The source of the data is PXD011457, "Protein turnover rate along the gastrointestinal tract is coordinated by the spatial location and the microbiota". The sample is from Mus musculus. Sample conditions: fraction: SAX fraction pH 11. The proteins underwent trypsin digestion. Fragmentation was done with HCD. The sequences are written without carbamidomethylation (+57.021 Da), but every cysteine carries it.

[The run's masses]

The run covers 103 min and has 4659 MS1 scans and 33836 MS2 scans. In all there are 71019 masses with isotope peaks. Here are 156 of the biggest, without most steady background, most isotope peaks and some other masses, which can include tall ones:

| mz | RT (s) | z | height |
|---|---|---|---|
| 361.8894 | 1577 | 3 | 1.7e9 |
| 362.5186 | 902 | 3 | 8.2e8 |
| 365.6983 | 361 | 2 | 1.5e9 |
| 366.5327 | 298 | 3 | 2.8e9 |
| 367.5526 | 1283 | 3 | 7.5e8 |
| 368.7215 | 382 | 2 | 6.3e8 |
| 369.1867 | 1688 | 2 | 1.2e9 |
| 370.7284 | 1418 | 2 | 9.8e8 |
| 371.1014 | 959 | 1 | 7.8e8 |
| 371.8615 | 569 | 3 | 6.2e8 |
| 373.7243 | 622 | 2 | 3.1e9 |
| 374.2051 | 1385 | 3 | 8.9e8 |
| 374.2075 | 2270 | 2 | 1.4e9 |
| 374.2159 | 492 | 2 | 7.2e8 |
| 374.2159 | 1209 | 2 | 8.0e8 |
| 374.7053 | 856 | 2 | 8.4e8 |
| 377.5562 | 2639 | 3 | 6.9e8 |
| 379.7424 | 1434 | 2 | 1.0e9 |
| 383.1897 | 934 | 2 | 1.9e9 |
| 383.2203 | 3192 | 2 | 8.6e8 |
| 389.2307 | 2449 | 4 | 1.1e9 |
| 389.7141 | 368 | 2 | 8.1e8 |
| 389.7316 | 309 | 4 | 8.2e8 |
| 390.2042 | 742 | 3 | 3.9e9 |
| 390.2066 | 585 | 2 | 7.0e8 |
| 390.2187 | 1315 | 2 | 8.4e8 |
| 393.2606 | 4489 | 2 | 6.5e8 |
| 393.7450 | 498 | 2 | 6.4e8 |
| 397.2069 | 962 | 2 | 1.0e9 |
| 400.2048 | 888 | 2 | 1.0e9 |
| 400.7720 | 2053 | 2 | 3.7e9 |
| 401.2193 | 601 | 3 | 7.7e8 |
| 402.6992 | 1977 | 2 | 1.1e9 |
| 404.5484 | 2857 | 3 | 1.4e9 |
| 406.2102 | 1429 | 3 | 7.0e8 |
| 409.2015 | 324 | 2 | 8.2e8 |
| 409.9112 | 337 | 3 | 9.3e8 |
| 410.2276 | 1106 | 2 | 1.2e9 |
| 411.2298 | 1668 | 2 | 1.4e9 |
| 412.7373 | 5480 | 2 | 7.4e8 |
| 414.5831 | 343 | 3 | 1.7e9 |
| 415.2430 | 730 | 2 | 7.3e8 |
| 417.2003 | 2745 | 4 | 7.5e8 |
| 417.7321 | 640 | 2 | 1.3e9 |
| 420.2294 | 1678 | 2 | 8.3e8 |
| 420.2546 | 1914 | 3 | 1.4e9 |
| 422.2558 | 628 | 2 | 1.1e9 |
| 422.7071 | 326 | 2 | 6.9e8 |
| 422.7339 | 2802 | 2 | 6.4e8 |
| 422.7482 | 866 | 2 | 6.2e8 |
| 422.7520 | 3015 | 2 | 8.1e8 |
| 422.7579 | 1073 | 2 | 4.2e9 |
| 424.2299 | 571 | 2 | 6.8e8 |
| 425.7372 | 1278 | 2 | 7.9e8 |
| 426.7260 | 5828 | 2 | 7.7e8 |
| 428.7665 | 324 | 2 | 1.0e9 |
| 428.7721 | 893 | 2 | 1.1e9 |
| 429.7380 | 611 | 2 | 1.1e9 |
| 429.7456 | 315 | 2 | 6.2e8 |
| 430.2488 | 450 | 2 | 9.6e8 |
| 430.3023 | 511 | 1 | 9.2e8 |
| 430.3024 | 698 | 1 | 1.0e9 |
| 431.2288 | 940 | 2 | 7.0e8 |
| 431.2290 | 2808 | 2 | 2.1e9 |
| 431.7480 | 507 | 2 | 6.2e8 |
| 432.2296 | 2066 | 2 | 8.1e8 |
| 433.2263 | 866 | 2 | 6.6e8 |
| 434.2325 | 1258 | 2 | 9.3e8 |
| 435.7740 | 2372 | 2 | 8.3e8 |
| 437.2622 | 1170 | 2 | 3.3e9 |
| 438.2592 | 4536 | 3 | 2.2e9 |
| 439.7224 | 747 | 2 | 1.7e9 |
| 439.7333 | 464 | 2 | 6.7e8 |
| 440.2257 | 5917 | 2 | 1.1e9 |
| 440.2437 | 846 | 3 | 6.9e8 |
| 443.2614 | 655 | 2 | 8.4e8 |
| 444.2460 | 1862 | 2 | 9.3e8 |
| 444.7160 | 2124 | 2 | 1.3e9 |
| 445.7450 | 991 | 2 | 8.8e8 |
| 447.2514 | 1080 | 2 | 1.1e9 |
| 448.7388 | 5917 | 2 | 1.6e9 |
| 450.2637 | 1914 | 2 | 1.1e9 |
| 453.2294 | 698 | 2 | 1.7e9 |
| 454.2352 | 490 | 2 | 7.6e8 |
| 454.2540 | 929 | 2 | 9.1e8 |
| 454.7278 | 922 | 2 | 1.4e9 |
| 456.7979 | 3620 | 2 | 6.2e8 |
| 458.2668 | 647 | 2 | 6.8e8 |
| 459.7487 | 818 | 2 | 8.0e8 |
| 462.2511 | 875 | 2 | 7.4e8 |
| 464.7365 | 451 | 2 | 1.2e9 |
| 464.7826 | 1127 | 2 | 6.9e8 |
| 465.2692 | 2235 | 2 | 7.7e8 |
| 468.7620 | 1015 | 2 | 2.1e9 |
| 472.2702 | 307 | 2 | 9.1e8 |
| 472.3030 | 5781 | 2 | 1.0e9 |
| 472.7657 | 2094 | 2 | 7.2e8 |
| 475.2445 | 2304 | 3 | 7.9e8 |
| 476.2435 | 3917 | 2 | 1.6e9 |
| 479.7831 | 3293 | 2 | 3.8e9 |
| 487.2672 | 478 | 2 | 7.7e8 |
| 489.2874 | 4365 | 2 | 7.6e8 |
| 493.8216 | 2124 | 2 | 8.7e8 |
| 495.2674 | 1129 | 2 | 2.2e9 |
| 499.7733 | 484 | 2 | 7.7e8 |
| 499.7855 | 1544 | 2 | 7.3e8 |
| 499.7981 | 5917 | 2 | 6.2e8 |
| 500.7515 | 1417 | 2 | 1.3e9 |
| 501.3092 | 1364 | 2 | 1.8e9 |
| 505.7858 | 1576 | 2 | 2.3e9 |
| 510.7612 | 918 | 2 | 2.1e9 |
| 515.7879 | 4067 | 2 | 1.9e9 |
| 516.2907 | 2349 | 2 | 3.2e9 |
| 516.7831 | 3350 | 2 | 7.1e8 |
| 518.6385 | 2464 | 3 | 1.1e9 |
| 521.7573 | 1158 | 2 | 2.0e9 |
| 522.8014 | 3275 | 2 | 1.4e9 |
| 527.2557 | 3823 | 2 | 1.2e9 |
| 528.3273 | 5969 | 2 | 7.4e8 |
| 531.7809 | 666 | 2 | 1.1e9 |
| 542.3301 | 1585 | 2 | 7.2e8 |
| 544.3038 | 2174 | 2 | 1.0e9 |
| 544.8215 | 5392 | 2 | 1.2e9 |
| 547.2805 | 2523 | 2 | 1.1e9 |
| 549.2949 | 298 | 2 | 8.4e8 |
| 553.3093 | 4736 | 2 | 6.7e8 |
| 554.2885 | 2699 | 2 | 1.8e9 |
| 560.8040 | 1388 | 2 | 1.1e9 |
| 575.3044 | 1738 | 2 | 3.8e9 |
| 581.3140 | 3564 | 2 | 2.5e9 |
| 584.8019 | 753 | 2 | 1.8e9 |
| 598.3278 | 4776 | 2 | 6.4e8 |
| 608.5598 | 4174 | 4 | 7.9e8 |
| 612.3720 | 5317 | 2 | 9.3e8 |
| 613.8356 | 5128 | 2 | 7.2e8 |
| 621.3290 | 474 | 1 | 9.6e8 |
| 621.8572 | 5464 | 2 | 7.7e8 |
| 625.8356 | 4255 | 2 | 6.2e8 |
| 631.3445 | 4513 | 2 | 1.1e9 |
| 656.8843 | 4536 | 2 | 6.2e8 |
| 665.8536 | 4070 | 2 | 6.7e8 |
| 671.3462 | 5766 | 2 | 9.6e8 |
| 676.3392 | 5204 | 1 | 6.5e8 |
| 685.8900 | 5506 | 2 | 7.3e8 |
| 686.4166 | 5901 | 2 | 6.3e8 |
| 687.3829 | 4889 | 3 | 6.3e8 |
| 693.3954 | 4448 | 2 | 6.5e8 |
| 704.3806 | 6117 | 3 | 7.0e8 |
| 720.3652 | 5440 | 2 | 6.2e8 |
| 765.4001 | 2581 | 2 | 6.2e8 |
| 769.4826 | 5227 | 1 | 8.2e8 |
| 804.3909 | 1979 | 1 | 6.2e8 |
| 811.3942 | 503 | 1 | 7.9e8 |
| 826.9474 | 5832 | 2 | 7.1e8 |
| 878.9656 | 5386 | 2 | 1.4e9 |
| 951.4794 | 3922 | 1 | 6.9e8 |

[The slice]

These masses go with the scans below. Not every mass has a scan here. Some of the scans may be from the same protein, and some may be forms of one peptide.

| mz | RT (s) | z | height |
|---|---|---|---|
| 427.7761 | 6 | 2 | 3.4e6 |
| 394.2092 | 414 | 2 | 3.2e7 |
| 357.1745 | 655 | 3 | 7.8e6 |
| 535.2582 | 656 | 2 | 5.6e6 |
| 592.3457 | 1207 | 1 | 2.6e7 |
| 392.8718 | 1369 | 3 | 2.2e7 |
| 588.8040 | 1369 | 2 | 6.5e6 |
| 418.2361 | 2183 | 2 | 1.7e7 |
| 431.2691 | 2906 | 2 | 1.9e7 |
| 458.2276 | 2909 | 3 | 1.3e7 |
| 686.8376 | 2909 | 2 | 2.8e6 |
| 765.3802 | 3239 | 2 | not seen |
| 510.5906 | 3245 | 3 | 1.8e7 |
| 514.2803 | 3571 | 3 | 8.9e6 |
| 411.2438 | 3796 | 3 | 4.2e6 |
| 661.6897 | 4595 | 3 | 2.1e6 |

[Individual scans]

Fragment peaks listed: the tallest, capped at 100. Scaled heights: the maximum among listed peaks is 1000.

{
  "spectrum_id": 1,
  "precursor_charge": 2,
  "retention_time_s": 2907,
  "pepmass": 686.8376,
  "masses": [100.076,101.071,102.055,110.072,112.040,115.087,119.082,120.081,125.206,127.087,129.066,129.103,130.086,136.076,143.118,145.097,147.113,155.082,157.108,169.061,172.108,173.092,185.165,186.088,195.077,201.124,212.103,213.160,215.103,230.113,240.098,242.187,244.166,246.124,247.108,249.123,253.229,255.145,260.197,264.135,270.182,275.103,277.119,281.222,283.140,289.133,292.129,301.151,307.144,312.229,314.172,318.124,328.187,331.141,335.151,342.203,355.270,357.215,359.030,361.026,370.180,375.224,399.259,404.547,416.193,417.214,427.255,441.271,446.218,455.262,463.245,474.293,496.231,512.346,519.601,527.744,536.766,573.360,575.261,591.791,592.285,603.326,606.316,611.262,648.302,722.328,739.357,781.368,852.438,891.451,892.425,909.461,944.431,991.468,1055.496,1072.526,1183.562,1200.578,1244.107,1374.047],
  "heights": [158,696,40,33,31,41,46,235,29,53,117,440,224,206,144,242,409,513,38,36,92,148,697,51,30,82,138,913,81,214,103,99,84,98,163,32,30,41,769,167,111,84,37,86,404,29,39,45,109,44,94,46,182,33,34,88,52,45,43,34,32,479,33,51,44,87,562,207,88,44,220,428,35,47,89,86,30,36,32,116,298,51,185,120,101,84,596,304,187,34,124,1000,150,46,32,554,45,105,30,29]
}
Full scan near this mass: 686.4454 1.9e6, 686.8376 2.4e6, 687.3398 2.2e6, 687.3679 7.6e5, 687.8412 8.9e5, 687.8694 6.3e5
Fragment ions:
* 147.113 = y1 +K
* 307.144 = y2 +C
* 463.245 = y3 +R
* 592.285 = y4 +E
* 739.357 = y5 +F
* 370.180 = y5++
* 852.438 = y6 +I
* 909.461 = y7 +G
* 1072.526 = y8 +Y
* 536.766 = y8++
* 1200.578 = y9 +Q
* 173.092 = b2 +AT
* 301.151 = b3 +Q
* 129.103 = y1-H2O
* 130.086 = y1-NH3
* 289.133 = y2-H2O
* 446.218 = y3-NH3
* 575.261 = y4-NH3
* 722.328 = y5-NH3
* 891.451 = y7-H2O
* 1055.496 = y8-NH3
* 1183.562 = y9-NH3
* 591.791 = y9-H2O++
* 155.082 = b2-H2O
* 283.140 = b3-H2O
* 892.425 = b8-H2O
* 145.097 = a2
* 101.071 = Imm-Q
* 102.055 = Imm-E
* 120.081 = Imm-F
* 136.076 = Imm-Y
Peptide: ATQYGIFERCK (firm, 99%)
Protein: Palmitoyltransferase ZDHHC13 (Zdhhc13, Q9CWU2)

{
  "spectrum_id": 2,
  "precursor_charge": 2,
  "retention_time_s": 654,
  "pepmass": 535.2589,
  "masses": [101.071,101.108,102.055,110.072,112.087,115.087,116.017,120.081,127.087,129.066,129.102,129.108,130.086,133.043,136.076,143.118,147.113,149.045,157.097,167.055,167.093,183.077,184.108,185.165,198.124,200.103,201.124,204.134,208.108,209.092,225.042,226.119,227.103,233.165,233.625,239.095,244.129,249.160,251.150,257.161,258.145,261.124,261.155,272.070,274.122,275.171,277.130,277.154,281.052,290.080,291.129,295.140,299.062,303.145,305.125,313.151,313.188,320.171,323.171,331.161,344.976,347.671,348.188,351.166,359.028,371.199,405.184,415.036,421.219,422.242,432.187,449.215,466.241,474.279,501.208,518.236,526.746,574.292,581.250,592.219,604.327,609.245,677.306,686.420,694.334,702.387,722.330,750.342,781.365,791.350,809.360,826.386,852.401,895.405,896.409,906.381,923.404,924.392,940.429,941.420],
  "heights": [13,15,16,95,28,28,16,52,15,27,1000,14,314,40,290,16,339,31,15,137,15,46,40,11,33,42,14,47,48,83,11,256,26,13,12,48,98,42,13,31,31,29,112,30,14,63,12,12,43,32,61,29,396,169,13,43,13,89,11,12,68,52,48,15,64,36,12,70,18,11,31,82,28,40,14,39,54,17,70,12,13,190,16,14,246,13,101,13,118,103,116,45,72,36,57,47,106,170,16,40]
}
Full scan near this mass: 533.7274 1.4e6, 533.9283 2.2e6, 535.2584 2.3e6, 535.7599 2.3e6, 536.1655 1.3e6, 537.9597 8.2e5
Fragment ions:
* 147.113 = y1 +K
* 261.155 = y2 +N
* 348.188 = y3 +S
* 750.342 = y6 +ECL
* 320.171 = b2 +YR
* 449.215 = b3 +E
* 609.245 = b4 +C
* 305.125 = b4++
* 722.330 = b5 +L
* 809.360 = b6 +S
* 405.184 = b6++
* 923.404 = b7 +N
* 129.102 = y1-H2O
* 130.086 = y1-NH3
* 244.129 = y2-NH3
* 331.161 = y3-NH3
* 303.145 = b2-NH3
* 432.187 = b3-NH3
* 592.219 = b4-NH3
* 791.350 = b6-H2O
* 906.381 = b7-NH3
* 421.219 = a3
* 581.250 = a4
* 694.334 = a5
* 781.365 = a6
* 895.405 = a7
* 526.746 = p-NH3++
* 101.108 = Imm-K
* 102.055 = Imm-E
* 112.087 = Imm-R-NH3
* 133.043 = Imm-C(cam)
* 136.076 = Imm-Y
Peptide: YRECLSNK (firm, 99%)
Protein: THO complex subunit 5 homolog (Thoc5, Q8BKT7)

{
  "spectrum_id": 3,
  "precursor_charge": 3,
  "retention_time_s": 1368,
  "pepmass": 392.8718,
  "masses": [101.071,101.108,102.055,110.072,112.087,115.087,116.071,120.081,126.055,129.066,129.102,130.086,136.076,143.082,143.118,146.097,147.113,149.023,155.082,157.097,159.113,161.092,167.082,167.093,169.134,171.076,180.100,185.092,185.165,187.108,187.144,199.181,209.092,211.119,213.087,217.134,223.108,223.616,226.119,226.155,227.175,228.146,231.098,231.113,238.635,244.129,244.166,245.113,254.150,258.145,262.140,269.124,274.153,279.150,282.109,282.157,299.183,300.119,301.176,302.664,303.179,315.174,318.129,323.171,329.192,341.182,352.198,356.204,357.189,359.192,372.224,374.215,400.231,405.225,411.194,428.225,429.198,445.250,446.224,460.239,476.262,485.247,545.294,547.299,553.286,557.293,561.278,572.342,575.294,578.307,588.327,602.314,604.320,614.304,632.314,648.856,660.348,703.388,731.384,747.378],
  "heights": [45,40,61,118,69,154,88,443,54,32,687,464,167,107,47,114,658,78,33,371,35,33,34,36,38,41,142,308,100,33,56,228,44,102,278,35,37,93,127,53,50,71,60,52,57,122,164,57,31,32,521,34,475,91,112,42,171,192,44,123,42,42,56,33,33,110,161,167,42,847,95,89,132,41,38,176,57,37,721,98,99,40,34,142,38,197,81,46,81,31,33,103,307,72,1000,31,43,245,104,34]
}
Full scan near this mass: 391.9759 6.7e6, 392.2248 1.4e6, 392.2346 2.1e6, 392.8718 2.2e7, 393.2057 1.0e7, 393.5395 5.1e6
Fragment ions:
* 147.113 = y1 +K
* 262.140 = y2 +D
* 359.192 = y3 +P
* 180.100 = y3++
* 446.224 = y4 +S
* 223.616 = y4++
* 545.294 = y5 +V
* 602.314 = y6 +G
* 553.286 = y10++
* 143.082 = b2 +AA
* 299.183 = b3 +R
* 428.225 = b4 +E
* 575.294 = b5 +F
* 632.314 = b6 +G
* 731.384 = b7 +V
* 129.102 = y1-H2O
* 130.086 = y1-NH3
* 244.129 = y2-H2O
* 245.113 = y2-NH3
* 341.182 = y3-H2O
* 429.198 = y4-NH3
* 282.157 = b3-NH3
* 614.304 = b6-H2O
* 357.189 = b7-H2O++
* 115.087 = a2
* 400.231 = a4
* 547.299 = a5
* 604.320 = a6
* 703.388 = a7
* 157.097 = int GV
* 159.113 = int VS-CO
* 167.082 = int SP-H2O
* 185.092 = int SP
* 187.108 = int VS
* 213.087 = int PD
* 228.146 = int AR
* 282.109 = int SPD-H2O
* 300.119 = int SPD
* 101.108 = Imm-K
* 102.055 = Imm-E
* 112.087 = Imm-R-NH3
* 120.081 = Imm-F
Peptide: AAREFGVSPDK (firm, 99%)
Protein: Valine--tRNA ligase (Vars1, Q9Z1Q9)

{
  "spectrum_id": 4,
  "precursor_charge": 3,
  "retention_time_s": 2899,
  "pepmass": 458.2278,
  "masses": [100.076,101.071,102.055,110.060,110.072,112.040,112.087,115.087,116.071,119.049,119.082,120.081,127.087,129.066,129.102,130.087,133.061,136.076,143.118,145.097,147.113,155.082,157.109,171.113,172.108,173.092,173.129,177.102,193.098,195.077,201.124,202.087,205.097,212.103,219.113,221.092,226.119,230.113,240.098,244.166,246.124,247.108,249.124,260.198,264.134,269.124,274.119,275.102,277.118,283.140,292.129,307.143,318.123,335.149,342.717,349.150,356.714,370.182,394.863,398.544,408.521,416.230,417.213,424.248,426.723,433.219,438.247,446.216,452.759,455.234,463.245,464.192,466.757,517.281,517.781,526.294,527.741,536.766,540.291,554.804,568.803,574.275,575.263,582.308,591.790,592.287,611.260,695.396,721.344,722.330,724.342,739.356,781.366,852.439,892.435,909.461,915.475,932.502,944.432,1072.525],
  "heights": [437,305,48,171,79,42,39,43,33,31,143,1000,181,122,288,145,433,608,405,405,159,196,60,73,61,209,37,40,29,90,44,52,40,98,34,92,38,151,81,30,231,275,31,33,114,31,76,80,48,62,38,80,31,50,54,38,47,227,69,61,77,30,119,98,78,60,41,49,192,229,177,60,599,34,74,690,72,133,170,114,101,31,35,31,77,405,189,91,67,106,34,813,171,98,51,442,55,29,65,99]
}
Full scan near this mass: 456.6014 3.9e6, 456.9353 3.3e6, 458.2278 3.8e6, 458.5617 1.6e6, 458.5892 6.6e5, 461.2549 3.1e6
The same neutral mass as scan 1, at another charge and at about the same time. The peaks in common include scan 1's y3, y4, y5, y5++, y6, y7, y8 and y8++.
Fragment ions:
* 147.113 = y1 +K
* 307.143 = y2 +C
* 463.245 = y3 +R
* 592.287 = y4 +E
* 739.356 = y5 +F
* 370.182 = y5++
* 852.439 = y6 +I
* 426.723 = y6++
* 909.461 = y7 +G
* 455.234 = y7++
* 1072.525 = y8 +Y
* 536.766 = y8++
* 173.092 = b2 +AT
* 129.102 = y1-H2O
* 130.087 = y1-NH3
* 446.216 = y3-NH3
* 574.275 = y4-H2O
* 575.263 = y4-NH3
* 721.344 = y5-H2O
* 722.330 = y5-NH3
* 591.790 = y9-H2O++
* 155.082 = b2-H2O
* 283.140 = b3-H2O
* 145.097 = a2
* 143.118 = int GI-CO
* 171.113 = int GI
* 193.098 = int YG-CO
* 212.103 = int TQ-H2O
* 221.092 = int YG
* 230.113 = int TQ
* 249.124 = int FE-CO
* 264.134 = int QY-CO
* 277.118 = int FE
* 292.129 = int QY
* 349.150 = int QYG
* 433.219 = int FER
* 101.071 = Imm-Q
* 102.055 = Imm-E
* 112.087 = Imm-R-NH3
* 120.081 = Imm-F
* 136.076 = Imm-Y
Peptide: ATQYGIFERCK (firm, 99%)
Protein: Palmitoyltransferase ZDHHC13 (Zdhhc13, Q9CWU2)

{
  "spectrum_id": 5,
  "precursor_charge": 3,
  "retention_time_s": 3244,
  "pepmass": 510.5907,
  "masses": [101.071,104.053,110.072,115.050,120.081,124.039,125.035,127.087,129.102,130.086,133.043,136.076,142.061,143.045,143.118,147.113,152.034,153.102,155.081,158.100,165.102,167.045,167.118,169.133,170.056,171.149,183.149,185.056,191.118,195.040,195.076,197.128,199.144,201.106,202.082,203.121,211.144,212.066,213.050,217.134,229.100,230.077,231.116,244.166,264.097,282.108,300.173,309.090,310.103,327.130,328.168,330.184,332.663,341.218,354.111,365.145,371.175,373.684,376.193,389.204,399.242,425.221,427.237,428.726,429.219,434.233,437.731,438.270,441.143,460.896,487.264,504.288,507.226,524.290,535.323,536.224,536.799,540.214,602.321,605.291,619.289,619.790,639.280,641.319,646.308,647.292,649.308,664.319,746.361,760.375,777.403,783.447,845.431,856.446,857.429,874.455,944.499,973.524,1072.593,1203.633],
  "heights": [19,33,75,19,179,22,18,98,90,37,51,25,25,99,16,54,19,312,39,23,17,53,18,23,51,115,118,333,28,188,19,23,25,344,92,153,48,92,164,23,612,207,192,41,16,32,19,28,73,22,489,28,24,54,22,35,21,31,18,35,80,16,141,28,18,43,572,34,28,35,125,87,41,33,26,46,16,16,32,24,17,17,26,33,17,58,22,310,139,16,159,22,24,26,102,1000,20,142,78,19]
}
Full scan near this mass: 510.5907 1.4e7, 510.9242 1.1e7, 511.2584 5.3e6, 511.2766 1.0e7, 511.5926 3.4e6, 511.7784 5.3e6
Fragment ions:
* 147.113 = y1 +K
* 504.288 = y4 +NRS
* 664.319 = y5 +C
* 332.663 = y5++
* 777.403 = y6 +L
* 389.204 = y6++
* 874.455 = y7 +P
* 437.731 = y7++
* 973.524 = y8 +V
* 487.264 = y8++
* 1072.593 = y9 +V
* 536.799 = y9++
* 1203.633 = y10 +M
* 602.321 = y10++
* 434.233 = y11+++ +P
* 230.077 = b2 +DN
* 327.130 = b3 +P
* 129.102 = y1-H2O
* 130.086 = y1-NH3
* 646.308 = y5-H2O
* 647.292 = y5-NH3
* 760.375 = y6-NH3
* 856.446 = y7-H2O
* 857.429 = y7-NH3
* 428.726 = y7-H2O++
* 429.219 = y7-NH3++
* 212.066 = b2-H2O
* 213.050 = b2-NH3
* 310.103 = b3-NH3
* 441.143 = b4-NH3
* 540.214 = b5-NH3
* 639.280 = b6-NH3
* 202.082 = a2
* 169.133 = int VP-CO
* 171.149 = int VV-CO
* 183.149 = int PL-CO
* 197.128 = int VP
* 199.144 = int VV
* 201.106 = int PM-CO
* 203.121 = int MV-CO
* 211.144 = int PL
* 229.100 = int PM
* 231.116 = int MV
* 328.168 = int PMV
* 330.184 = int MVV
* 371.175 = int PLC
* 427.237 = int PMVV
* 524.290 = int PMVVP
* 641.319 = int PLCNR
* 104.053 = Imm-M
* 133.043 = Imm-C(cam)
Peptide: DNPMVVPLCNRSK (firm, 99%)
Protein: Valine--tRNA ligase (Vars1, Q9Z1Q9)

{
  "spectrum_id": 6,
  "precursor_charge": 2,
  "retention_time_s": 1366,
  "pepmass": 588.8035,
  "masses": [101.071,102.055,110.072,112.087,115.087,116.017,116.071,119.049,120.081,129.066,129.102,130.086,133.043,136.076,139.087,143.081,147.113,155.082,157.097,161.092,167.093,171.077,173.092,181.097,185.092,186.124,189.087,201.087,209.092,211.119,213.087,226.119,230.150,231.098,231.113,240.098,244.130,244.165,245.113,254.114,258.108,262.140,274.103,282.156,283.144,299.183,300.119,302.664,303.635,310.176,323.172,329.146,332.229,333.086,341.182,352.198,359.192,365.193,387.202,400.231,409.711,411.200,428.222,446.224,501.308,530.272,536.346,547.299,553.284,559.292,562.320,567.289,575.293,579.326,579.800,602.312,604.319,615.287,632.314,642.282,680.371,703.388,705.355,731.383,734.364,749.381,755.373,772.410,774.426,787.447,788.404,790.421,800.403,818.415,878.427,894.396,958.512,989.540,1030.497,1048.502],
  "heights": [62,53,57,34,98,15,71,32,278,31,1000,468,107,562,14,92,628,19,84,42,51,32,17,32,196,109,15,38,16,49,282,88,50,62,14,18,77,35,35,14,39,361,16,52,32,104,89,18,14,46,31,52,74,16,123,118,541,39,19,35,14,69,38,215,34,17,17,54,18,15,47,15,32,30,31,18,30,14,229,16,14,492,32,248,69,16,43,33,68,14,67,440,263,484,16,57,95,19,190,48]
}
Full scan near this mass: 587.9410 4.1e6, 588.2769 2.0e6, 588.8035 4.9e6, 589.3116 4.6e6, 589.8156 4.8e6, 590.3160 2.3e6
The same neutral mass as scan 3, in a different charge state and at about the same time. Shared peaks include that scan's b6, b7, y1, y2, y3, y4, y6 and y10++.
Fragment ions:
* 147.113 = y1 +K
* 262.140 = y2 +D
* 359.192 = y3 +P
* 446.224 = y4 +S
* 602.312 = y6 +GV
* 749.381 = y7 +F
* 878.427 = y8 +E
* 553.284 = y10++ +AR
* 143.081 = b2 +AA
* 299.183 = b3 +R
* 428.222 = b4 +E
* 575.293 = b5 +F
* 632.314 = b6 +G
* 731.383 = b7 +V
* 818.415 = b8 +S
* 409.711 = b8++
* 1030.497 = b10 +PD
* 129.102 = y1-H2O
* 130.086 = y1-NH3
* 244.130 = y2-H2O
* 245.113 = y2-NH3
* 341.182 = y3-H2O
* 282.156 = b3-NH3
* 411.200 = b4-NH3
* 615.287 = b6-NH3
* 800.403 = b8-H2O
* 115.087 = a2
* 400.231 = a4
* 547.299 = a5
* 604.319 = a6
* 703.388 = a7
* 790.421 = a8
* 579.800 = p-H2O++
* 157.097 = int GV
* 185.092 = int SP
* 213.087 = int PD
* 300.119 = int SPD
* 102.055 = Imm-E
* 112.087 = Imm-R-NH3
* 120.081 = Imm-F
Peptide: AAREFGVSPDK (firm, 99%)
Protein: Valine--tRNA ligase (Vars1, Q9Z1Q9)

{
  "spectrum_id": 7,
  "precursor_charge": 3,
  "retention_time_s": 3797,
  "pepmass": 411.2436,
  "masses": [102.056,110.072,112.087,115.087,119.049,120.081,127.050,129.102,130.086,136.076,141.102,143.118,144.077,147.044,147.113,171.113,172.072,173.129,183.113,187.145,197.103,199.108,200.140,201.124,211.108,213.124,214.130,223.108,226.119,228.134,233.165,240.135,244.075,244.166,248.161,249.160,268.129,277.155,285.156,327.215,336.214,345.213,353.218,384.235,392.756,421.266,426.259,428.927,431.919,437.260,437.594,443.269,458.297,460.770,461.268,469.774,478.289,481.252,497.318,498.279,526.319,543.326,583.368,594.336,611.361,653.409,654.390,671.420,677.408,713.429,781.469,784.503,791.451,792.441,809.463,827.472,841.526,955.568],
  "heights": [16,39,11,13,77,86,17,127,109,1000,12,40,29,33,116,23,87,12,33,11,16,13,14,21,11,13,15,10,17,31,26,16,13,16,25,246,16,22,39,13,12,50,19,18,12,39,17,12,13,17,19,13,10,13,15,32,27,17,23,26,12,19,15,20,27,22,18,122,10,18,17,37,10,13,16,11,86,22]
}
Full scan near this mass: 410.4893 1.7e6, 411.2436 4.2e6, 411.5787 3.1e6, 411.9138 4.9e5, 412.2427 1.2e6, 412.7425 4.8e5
Fragment ions:
* 147.113 = y1 +K
* 248.161 = y2 +T
* 345.213 = y3 +P
* 458.297 = y4 +L
* 671.420 = y6 +GR
* 336.214 = y6++
* 784.503 = y7 +L
* 392.756 = y7++
* 841.526 = y8 +G
* 421.266 = y8++
* 955.568 = y9 +N
* 478.289 = y9++
* 277.155 = b2 +YL
* 129.102 = y1-H2O
* 130.086 = y1-NH3
* 653.409 = y6-H2O
* 654.390 = y6-NH3
* 469.774 = y9-NH3++
* 526.319 = y10-NH3++
* 249.160 = a2
* 143.118 = int GL-CO
* 144.077 = int NG-CO
* 171.113 = int GL
* 172.072 = int NG
* 199.108 = int PT
* 200.140 = int LN-CO
* 214.130 = int GR
* 228.134 = int LN
* 285.156 = int LNG
* 327.215 = int LGR
* 384.235 = int GLGR
* 112.087 = Imm-R-NH3
* 136.076 = Imm-Y
Peptide: YLNGLGRLPTK (firm, 99%)
Protein: E3 SUMO-protein ligase PIAS4 (Pias4, Q9JM05)

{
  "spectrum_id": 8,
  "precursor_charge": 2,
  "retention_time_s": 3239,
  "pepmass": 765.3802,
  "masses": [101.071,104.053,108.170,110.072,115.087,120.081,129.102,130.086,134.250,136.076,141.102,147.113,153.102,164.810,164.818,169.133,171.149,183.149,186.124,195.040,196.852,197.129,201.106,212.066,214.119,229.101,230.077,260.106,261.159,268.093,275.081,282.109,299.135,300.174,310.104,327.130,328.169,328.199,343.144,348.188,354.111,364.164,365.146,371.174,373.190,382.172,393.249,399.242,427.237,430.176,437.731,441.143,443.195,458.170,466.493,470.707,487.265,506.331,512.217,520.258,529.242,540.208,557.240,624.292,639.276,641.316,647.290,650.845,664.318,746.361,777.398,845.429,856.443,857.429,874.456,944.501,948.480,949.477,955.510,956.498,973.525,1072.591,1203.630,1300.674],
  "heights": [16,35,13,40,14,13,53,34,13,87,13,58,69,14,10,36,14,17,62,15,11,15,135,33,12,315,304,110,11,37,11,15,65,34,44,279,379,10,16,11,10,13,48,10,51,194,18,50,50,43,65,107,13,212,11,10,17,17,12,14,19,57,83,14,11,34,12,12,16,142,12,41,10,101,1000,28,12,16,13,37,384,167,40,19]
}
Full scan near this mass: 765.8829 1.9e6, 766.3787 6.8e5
Same neutral mass as scan 5, at another charge and at about the same time. The peaks in common include that scan's y5, y6, y7, y7++, y8, y8++, y9 and y10.
Fragment ions:
* 147.113 = y1 +K
* 664.318 = y5
* 777.398 = y6 +L
* 874.456 = y7 +P
* 437.731 = y7++
* 973.525 = y8 +V
* 487.265 = y8++
* 1072.591 = y9 +V
* 1203.630 = y10 +M
* 1300.674 = y11 +P
* 650.845 = y11++
* 230.077 = b2 +DN
* 327.130 = b3 +P
* 458.170 = b4 +M
* 557.240 = b5 +V
* 129.102 = y1-H2O
* 130.086 = y1-NH3
* 647.290 = y5-NH3
* 856.443 = y7-H2O
* 857.429 = y7-NH3
* 955.510 = y8-H2O
* 956.498 = y8-NH3
* 212.066 = b2-H2O
* 310.104 = b3-NH3
* 441.143 = b4-NH3
* 540.208 = b5-NH3
* 639.276 = b6-NH3
* 299.135 = a3
* 430.176 = a4
* 529.242 = a5
* 169.133 = int VP-CO
* 197.129 = int VP
* 201.106 = int PM-CO
* 229.101 = int PM
* 275.081 = int CN
* 328.169 = int PMV
* 343.144 = int NPM
* 371.174 = int PLC
* 427.237 = int PMVV
* 641.316 = int PLCNR
* 104.053 = Imm-M
Peptide: DNPMVVPLCNRSK (firm, 99%)
Protein: Valine--tRNA ligase (Vars1, Q9Z1Q9)

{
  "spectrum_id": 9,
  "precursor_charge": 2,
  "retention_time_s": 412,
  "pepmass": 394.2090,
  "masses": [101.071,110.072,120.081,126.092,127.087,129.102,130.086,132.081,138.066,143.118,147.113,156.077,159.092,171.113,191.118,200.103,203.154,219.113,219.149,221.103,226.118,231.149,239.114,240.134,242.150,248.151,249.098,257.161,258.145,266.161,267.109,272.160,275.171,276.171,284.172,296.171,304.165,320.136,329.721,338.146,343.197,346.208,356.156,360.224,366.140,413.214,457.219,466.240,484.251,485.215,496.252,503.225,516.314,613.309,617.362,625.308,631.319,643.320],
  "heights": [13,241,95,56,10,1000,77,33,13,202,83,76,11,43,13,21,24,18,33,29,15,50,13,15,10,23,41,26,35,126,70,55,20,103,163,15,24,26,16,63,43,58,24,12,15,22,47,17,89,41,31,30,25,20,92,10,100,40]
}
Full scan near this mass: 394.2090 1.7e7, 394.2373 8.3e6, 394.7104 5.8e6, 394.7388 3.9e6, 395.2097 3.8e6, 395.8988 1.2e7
Fragment ions:
* 147.113 = y1 +K
* 284.172 = y2 +H
* 413.214 = y3 +E
* 171.113 = b2 +VA
* 129.102 = y1-H2O
* 130.086 = y1-NH3
* 266.161 = y2-H2O
* 143.118 = a2
* 110.072 = Imm-H
* 120.081 = Imm-F
Peptide: VAFGEHK (speculative, 30%)
Protein: Outer dynein arm-docking complex subunit 2 (Odad2, B2RY50), if the peptide is right

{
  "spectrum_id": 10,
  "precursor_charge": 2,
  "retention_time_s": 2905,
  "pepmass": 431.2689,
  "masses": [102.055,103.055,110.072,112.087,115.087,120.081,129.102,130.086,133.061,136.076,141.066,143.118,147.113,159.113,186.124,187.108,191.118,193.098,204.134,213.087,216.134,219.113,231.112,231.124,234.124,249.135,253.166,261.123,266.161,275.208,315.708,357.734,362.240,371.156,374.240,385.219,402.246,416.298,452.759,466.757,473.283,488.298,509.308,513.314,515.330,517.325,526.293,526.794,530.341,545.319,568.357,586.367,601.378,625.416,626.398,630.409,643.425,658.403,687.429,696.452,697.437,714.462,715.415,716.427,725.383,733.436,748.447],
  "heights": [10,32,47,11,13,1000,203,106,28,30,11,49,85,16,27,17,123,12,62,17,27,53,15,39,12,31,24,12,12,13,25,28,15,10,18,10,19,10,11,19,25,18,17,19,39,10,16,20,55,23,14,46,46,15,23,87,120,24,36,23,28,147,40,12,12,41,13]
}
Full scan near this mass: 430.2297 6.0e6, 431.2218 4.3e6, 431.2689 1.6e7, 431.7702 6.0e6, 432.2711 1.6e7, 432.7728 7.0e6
Fragment ions:
* 147.113 = y1 +K
* 204.134 = y2 +G
* 374.240 = y4 +GL
* 530.341 = y5 +R
* 643.425 = y6 +L
* 714.462 = y7 +A
* 357.734 = y7++
* 219.113 = b2 +FA
* 488.298 = b4 +LR
* 545.319 = b5 +G
* 658.403 = b6 +L
* 129.102 = y1-H2O
* 130.086 = y1-NH3
* 186.124 = y2-H2O
* 187.108 = y2-NH3
* 513.314 = y5-NH3
* 626.398 = y6-NH3
* 697.437 = y7-NH3
* 191.118 = a2
* 517.325 = a5
* 630.409 = a6
* 112.087 = Imm-R-NH3
* 120.081 = Imm-F
Peptide: FALRGLGK (firm, 99%)
Protein: Valine--tRNA ligase (Vars1, Q9Z1Q9)

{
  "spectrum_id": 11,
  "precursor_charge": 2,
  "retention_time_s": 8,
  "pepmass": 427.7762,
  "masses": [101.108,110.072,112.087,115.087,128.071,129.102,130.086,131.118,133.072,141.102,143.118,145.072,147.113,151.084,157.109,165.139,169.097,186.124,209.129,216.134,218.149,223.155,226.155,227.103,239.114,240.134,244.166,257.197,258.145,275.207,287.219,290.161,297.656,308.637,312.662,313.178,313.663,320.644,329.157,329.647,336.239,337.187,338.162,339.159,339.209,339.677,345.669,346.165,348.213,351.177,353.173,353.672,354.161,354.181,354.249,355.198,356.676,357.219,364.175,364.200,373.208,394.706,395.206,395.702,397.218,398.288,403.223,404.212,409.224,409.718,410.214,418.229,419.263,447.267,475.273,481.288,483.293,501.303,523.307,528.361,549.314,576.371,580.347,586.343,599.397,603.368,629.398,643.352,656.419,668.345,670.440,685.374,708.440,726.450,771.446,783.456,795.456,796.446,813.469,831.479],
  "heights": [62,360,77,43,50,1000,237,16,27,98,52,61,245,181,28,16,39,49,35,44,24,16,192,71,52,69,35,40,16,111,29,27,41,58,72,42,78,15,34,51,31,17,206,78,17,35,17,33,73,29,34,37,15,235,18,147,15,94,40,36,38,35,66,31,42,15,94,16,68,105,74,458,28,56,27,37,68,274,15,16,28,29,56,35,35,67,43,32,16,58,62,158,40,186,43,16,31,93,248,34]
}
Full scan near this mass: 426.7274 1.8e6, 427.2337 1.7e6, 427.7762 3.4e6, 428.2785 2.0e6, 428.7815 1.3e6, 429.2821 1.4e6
Fragment ions:
* 147.113 = y1 +K
* 275.207 = y2 +K
* 501.303 = y4 +PE
* 629.398 = y5 +K
* 726.450 = y6 +P
* 226.155 = b2 +KP
* 354.249 = b3 +K
* 580.347 = b5 +PE
* 708.440 = b6 +K
* 129.102 = y1-H2O
* 130.086 = y1-NH3
* 257.197 = y2-H2O
* 483.293 = y4-H2O
* 209.129 = b2-NH3
* 336.239 = b3-H2O
* 101.108 = a1
* 419.263 = p-NH3++
* 337.187 = int KPE-H2O
* 355.198 = int KPE
Peptide: KPKPEKK (good, 95%)
Protein: Valine--tRNA ligase (Vars1, Q9Z1Q9)

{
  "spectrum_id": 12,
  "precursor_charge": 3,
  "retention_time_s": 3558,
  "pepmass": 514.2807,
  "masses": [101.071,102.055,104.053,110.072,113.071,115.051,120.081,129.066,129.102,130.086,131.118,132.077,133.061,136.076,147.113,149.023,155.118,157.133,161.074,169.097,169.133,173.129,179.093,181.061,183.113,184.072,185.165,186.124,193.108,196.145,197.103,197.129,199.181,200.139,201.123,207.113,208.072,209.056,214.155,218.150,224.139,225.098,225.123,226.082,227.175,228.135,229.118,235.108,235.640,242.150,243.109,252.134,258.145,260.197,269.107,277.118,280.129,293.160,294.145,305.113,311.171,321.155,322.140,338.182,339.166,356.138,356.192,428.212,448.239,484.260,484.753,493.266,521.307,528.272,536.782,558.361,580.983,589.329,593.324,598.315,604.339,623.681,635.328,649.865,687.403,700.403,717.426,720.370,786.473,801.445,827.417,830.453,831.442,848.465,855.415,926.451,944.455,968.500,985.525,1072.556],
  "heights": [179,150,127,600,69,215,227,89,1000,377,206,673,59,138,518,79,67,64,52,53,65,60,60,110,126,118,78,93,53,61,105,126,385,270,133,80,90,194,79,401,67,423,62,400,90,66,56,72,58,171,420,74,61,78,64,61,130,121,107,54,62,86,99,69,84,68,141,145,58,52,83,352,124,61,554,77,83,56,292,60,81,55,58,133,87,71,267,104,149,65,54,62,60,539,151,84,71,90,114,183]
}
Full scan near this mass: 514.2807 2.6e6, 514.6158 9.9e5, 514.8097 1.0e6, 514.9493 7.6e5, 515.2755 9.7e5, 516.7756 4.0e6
Fragment ions:
* 147.113 = y1 +K
* 218.150 = y2 +A
* 448.239 = y4 +TE
* 604.339 = y5 +R
* 717.426 = y6 +L
* 848.465 = y7 +M
* 985.525 = y8 +H
* 493.266 = y8++
* 1072.556 = y9 +S
* 536.782 = y9++
* 593.324 = y10++ +I
* 649.865 = y11++ +L
* 243.109 = b2 +NQ
* 356.192 = b3 +L
* 129.102 = y1-H2O
* 130.086 = y1-NH3
* 200.139 = y2-H2O
* 201.123 = y2-NH3
* 700.403 = y6-NH3
* 830.453 = y7-H2O
* 831.442 = y7-NH3
* 968.500 = y8-NH3
* 484.260 = y8-H2O++
* 484.753 = y8-NH3++
* 528.272 = y9-NH3++
* 225.098 = b2-H2O
* 226.082 = b2-NH3
* 338.182 = b3-H2O
* 339.166 = b3-NH3
* 199.181 = int LI-CO
* 214.155 = int QL-CO
* 227.175 = int LI
* 242.150 = int QL
* 269.107 = int HM
* 356.138 = int SHM
* 101.071 = Imm-Q
* 102.055 = Imm-E
* 104.053 = Imm-M
* 110.072 = Imm-H
Peptide: NQLISHMLRTEAK (firm, 99%)
Protein: Palmitoyltransferase ZDHHC13 (Zdhhc13, Q9CWU2)

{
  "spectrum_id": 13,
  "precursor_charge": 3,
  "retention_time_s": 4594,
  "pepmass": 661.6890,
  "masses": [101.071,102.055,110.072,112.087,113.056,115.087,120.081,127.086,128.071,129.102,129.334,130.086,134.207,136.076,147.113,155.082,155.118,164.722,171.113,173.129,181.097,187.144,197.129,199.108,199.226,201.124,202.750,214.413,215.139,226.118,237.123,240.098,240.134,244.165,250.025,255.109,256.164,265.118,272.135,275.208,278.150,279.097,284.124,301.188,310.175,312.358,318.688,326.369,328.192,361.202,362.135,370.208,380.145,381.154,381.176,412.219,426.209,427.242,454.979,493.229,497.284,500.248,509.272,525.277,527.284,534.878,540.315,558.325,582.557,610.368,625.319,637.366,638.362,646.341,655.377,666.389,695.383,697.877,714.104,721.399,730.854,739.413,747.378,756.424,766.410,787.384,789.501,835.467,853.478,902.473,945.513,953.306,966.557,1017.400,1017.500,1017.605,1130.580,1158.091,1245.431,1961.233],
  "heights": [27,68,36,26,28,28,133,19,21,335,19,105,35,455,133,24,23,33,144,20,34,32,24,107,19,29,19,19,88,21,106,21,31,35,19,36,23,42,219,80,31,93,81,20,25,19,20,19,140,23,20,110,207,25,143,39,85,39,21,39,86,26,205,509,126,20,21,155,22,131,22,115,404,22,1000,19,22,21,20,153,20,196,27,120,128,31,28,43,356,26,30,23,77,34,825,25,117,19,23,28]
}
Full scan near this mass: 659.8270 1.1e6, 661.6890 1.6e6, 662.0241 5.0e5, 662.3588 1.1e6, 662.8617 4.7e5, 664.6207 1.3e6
Fragment ions:
* 147.113 = y1 +K
* 275.208 = y2 +K
* 558.325 = y5 +PGE
* 655.377 = y6 +P
* 328.192 = y6++
* 756.424 = y7 +T
* 853.478 = y8 +P
* 427.242 = y8++
* 966.557 = y9 +L
* 272.135 = b2 +RD
* 426.209 = b4 +PG
* 525.277 = b5 +V
* 638.362 = b6 +I
* 739.413 = b7 +T
* 370.208 = b7++
* 902.473 = b8 +Y
* 1017.500 = b9 +D
* 1130.580 = b10 +L
* 129.102 = y1-H2O
* 130.086 = y1-NH3
* 540.315 = y5-H2O
* 637.366 = y6-H2O
* 835.467 = y8-H2O
* 255.109 = b2-NH3
* 721.399 = b7-H2O
* 361.202 = b7-H2O++
* 500.248 = b9-H2O++
* 497.284 = a5
* 610.368 = a6
* 127.086 = int PG-CO
* 155.082 = int PG
* 171.113 = int PT-CO
* 181.097 = int PT-H2O
* 187.144 = int IT-CO
* 197.129 = int IT-H2O
* 199.108 = int PT
* 215.139 = int IT
* 237.123 = int TY-CO
* 265.118 = int TY
* 279.097 = int YD
* 284.124 = int PGE
* 362.135 = int TYD-H2O
* 380.145 = int TYD
* 381.176 = int PPGE
* 412.219 = int PGEK
* 493.229 = int ITYD
* 509.272 = int PPGEK
* 102.055 = Imm-E
* 112.087 = Imm-R-NH3
* 136.076 = Imm-Y
Peptide: RDPGVITYDLPTPPGEKK (firm, 99%)
Protein: Valine--tRNA ligase (Vars1, Q9Z1Q9)

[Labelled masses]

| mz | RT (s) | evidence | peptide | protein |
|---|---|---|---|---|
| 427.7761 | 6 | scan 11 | KPKPEKK | Vars1 |
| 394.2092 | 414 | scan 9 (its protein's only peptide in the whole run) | VAFGEHK (only a guess) | Odad2, if the peptide is right (rests on one peptide) |
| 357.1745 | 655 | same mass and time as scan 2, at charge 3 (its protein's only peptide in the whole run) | YRECLSNK | Thoc5 (rests on one peptide) |
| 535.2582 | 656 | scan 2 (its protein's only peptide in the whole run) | YRECLSNK | Thoc5 (rests on one peptide) |
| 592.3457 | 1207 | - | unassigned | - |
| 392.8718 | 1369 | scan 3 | AAREFGVSPDK | Vars1 |
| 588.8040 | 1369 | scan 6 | AAREFGVSPDK | Vars1 |
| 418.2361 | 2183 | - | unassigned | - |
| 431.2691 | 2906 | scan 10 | FALRGLGK | Vars1 |
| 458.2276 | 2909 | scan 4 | ATQYGIFERCK | Zdhhc13 |
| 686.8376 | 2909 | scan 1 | ATQYGIFERCK | Zdhhc13 |
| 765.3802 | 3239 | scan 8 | DNPMVVPLCNRSK | Vars1 |
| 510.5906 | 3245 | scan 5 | DNPMVVPLCNRSK | Vars1 |
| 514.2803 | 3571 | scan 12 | NQLISHMLRTEAK | Zdhhc13 |
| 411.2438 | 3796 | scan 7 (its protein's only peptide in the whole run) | YLNGLGRLPTK | Pias4 (rests on one peptide) |
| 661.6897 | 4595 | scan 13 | RDPGVITYDLPTPPGEKK | Vars1 |

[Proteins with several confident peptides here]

- Scans 1, 4 and 12: 2 peptides of Palmitoyltransferase ZDHHC13 (Zdhhc13, Q9CWU2). These scans cover residues 56-66 and 262-274 of its 622 residues.
- Scans 3, 5, 6, 8, 10, 11 and 13: 5 peptides of Valine--tRNA ligase (Vars1, Q9Z1Q9). These scans cover residues 263-269, 272-289, 654-666, 766-776 and 958-965 of its 1263 residues.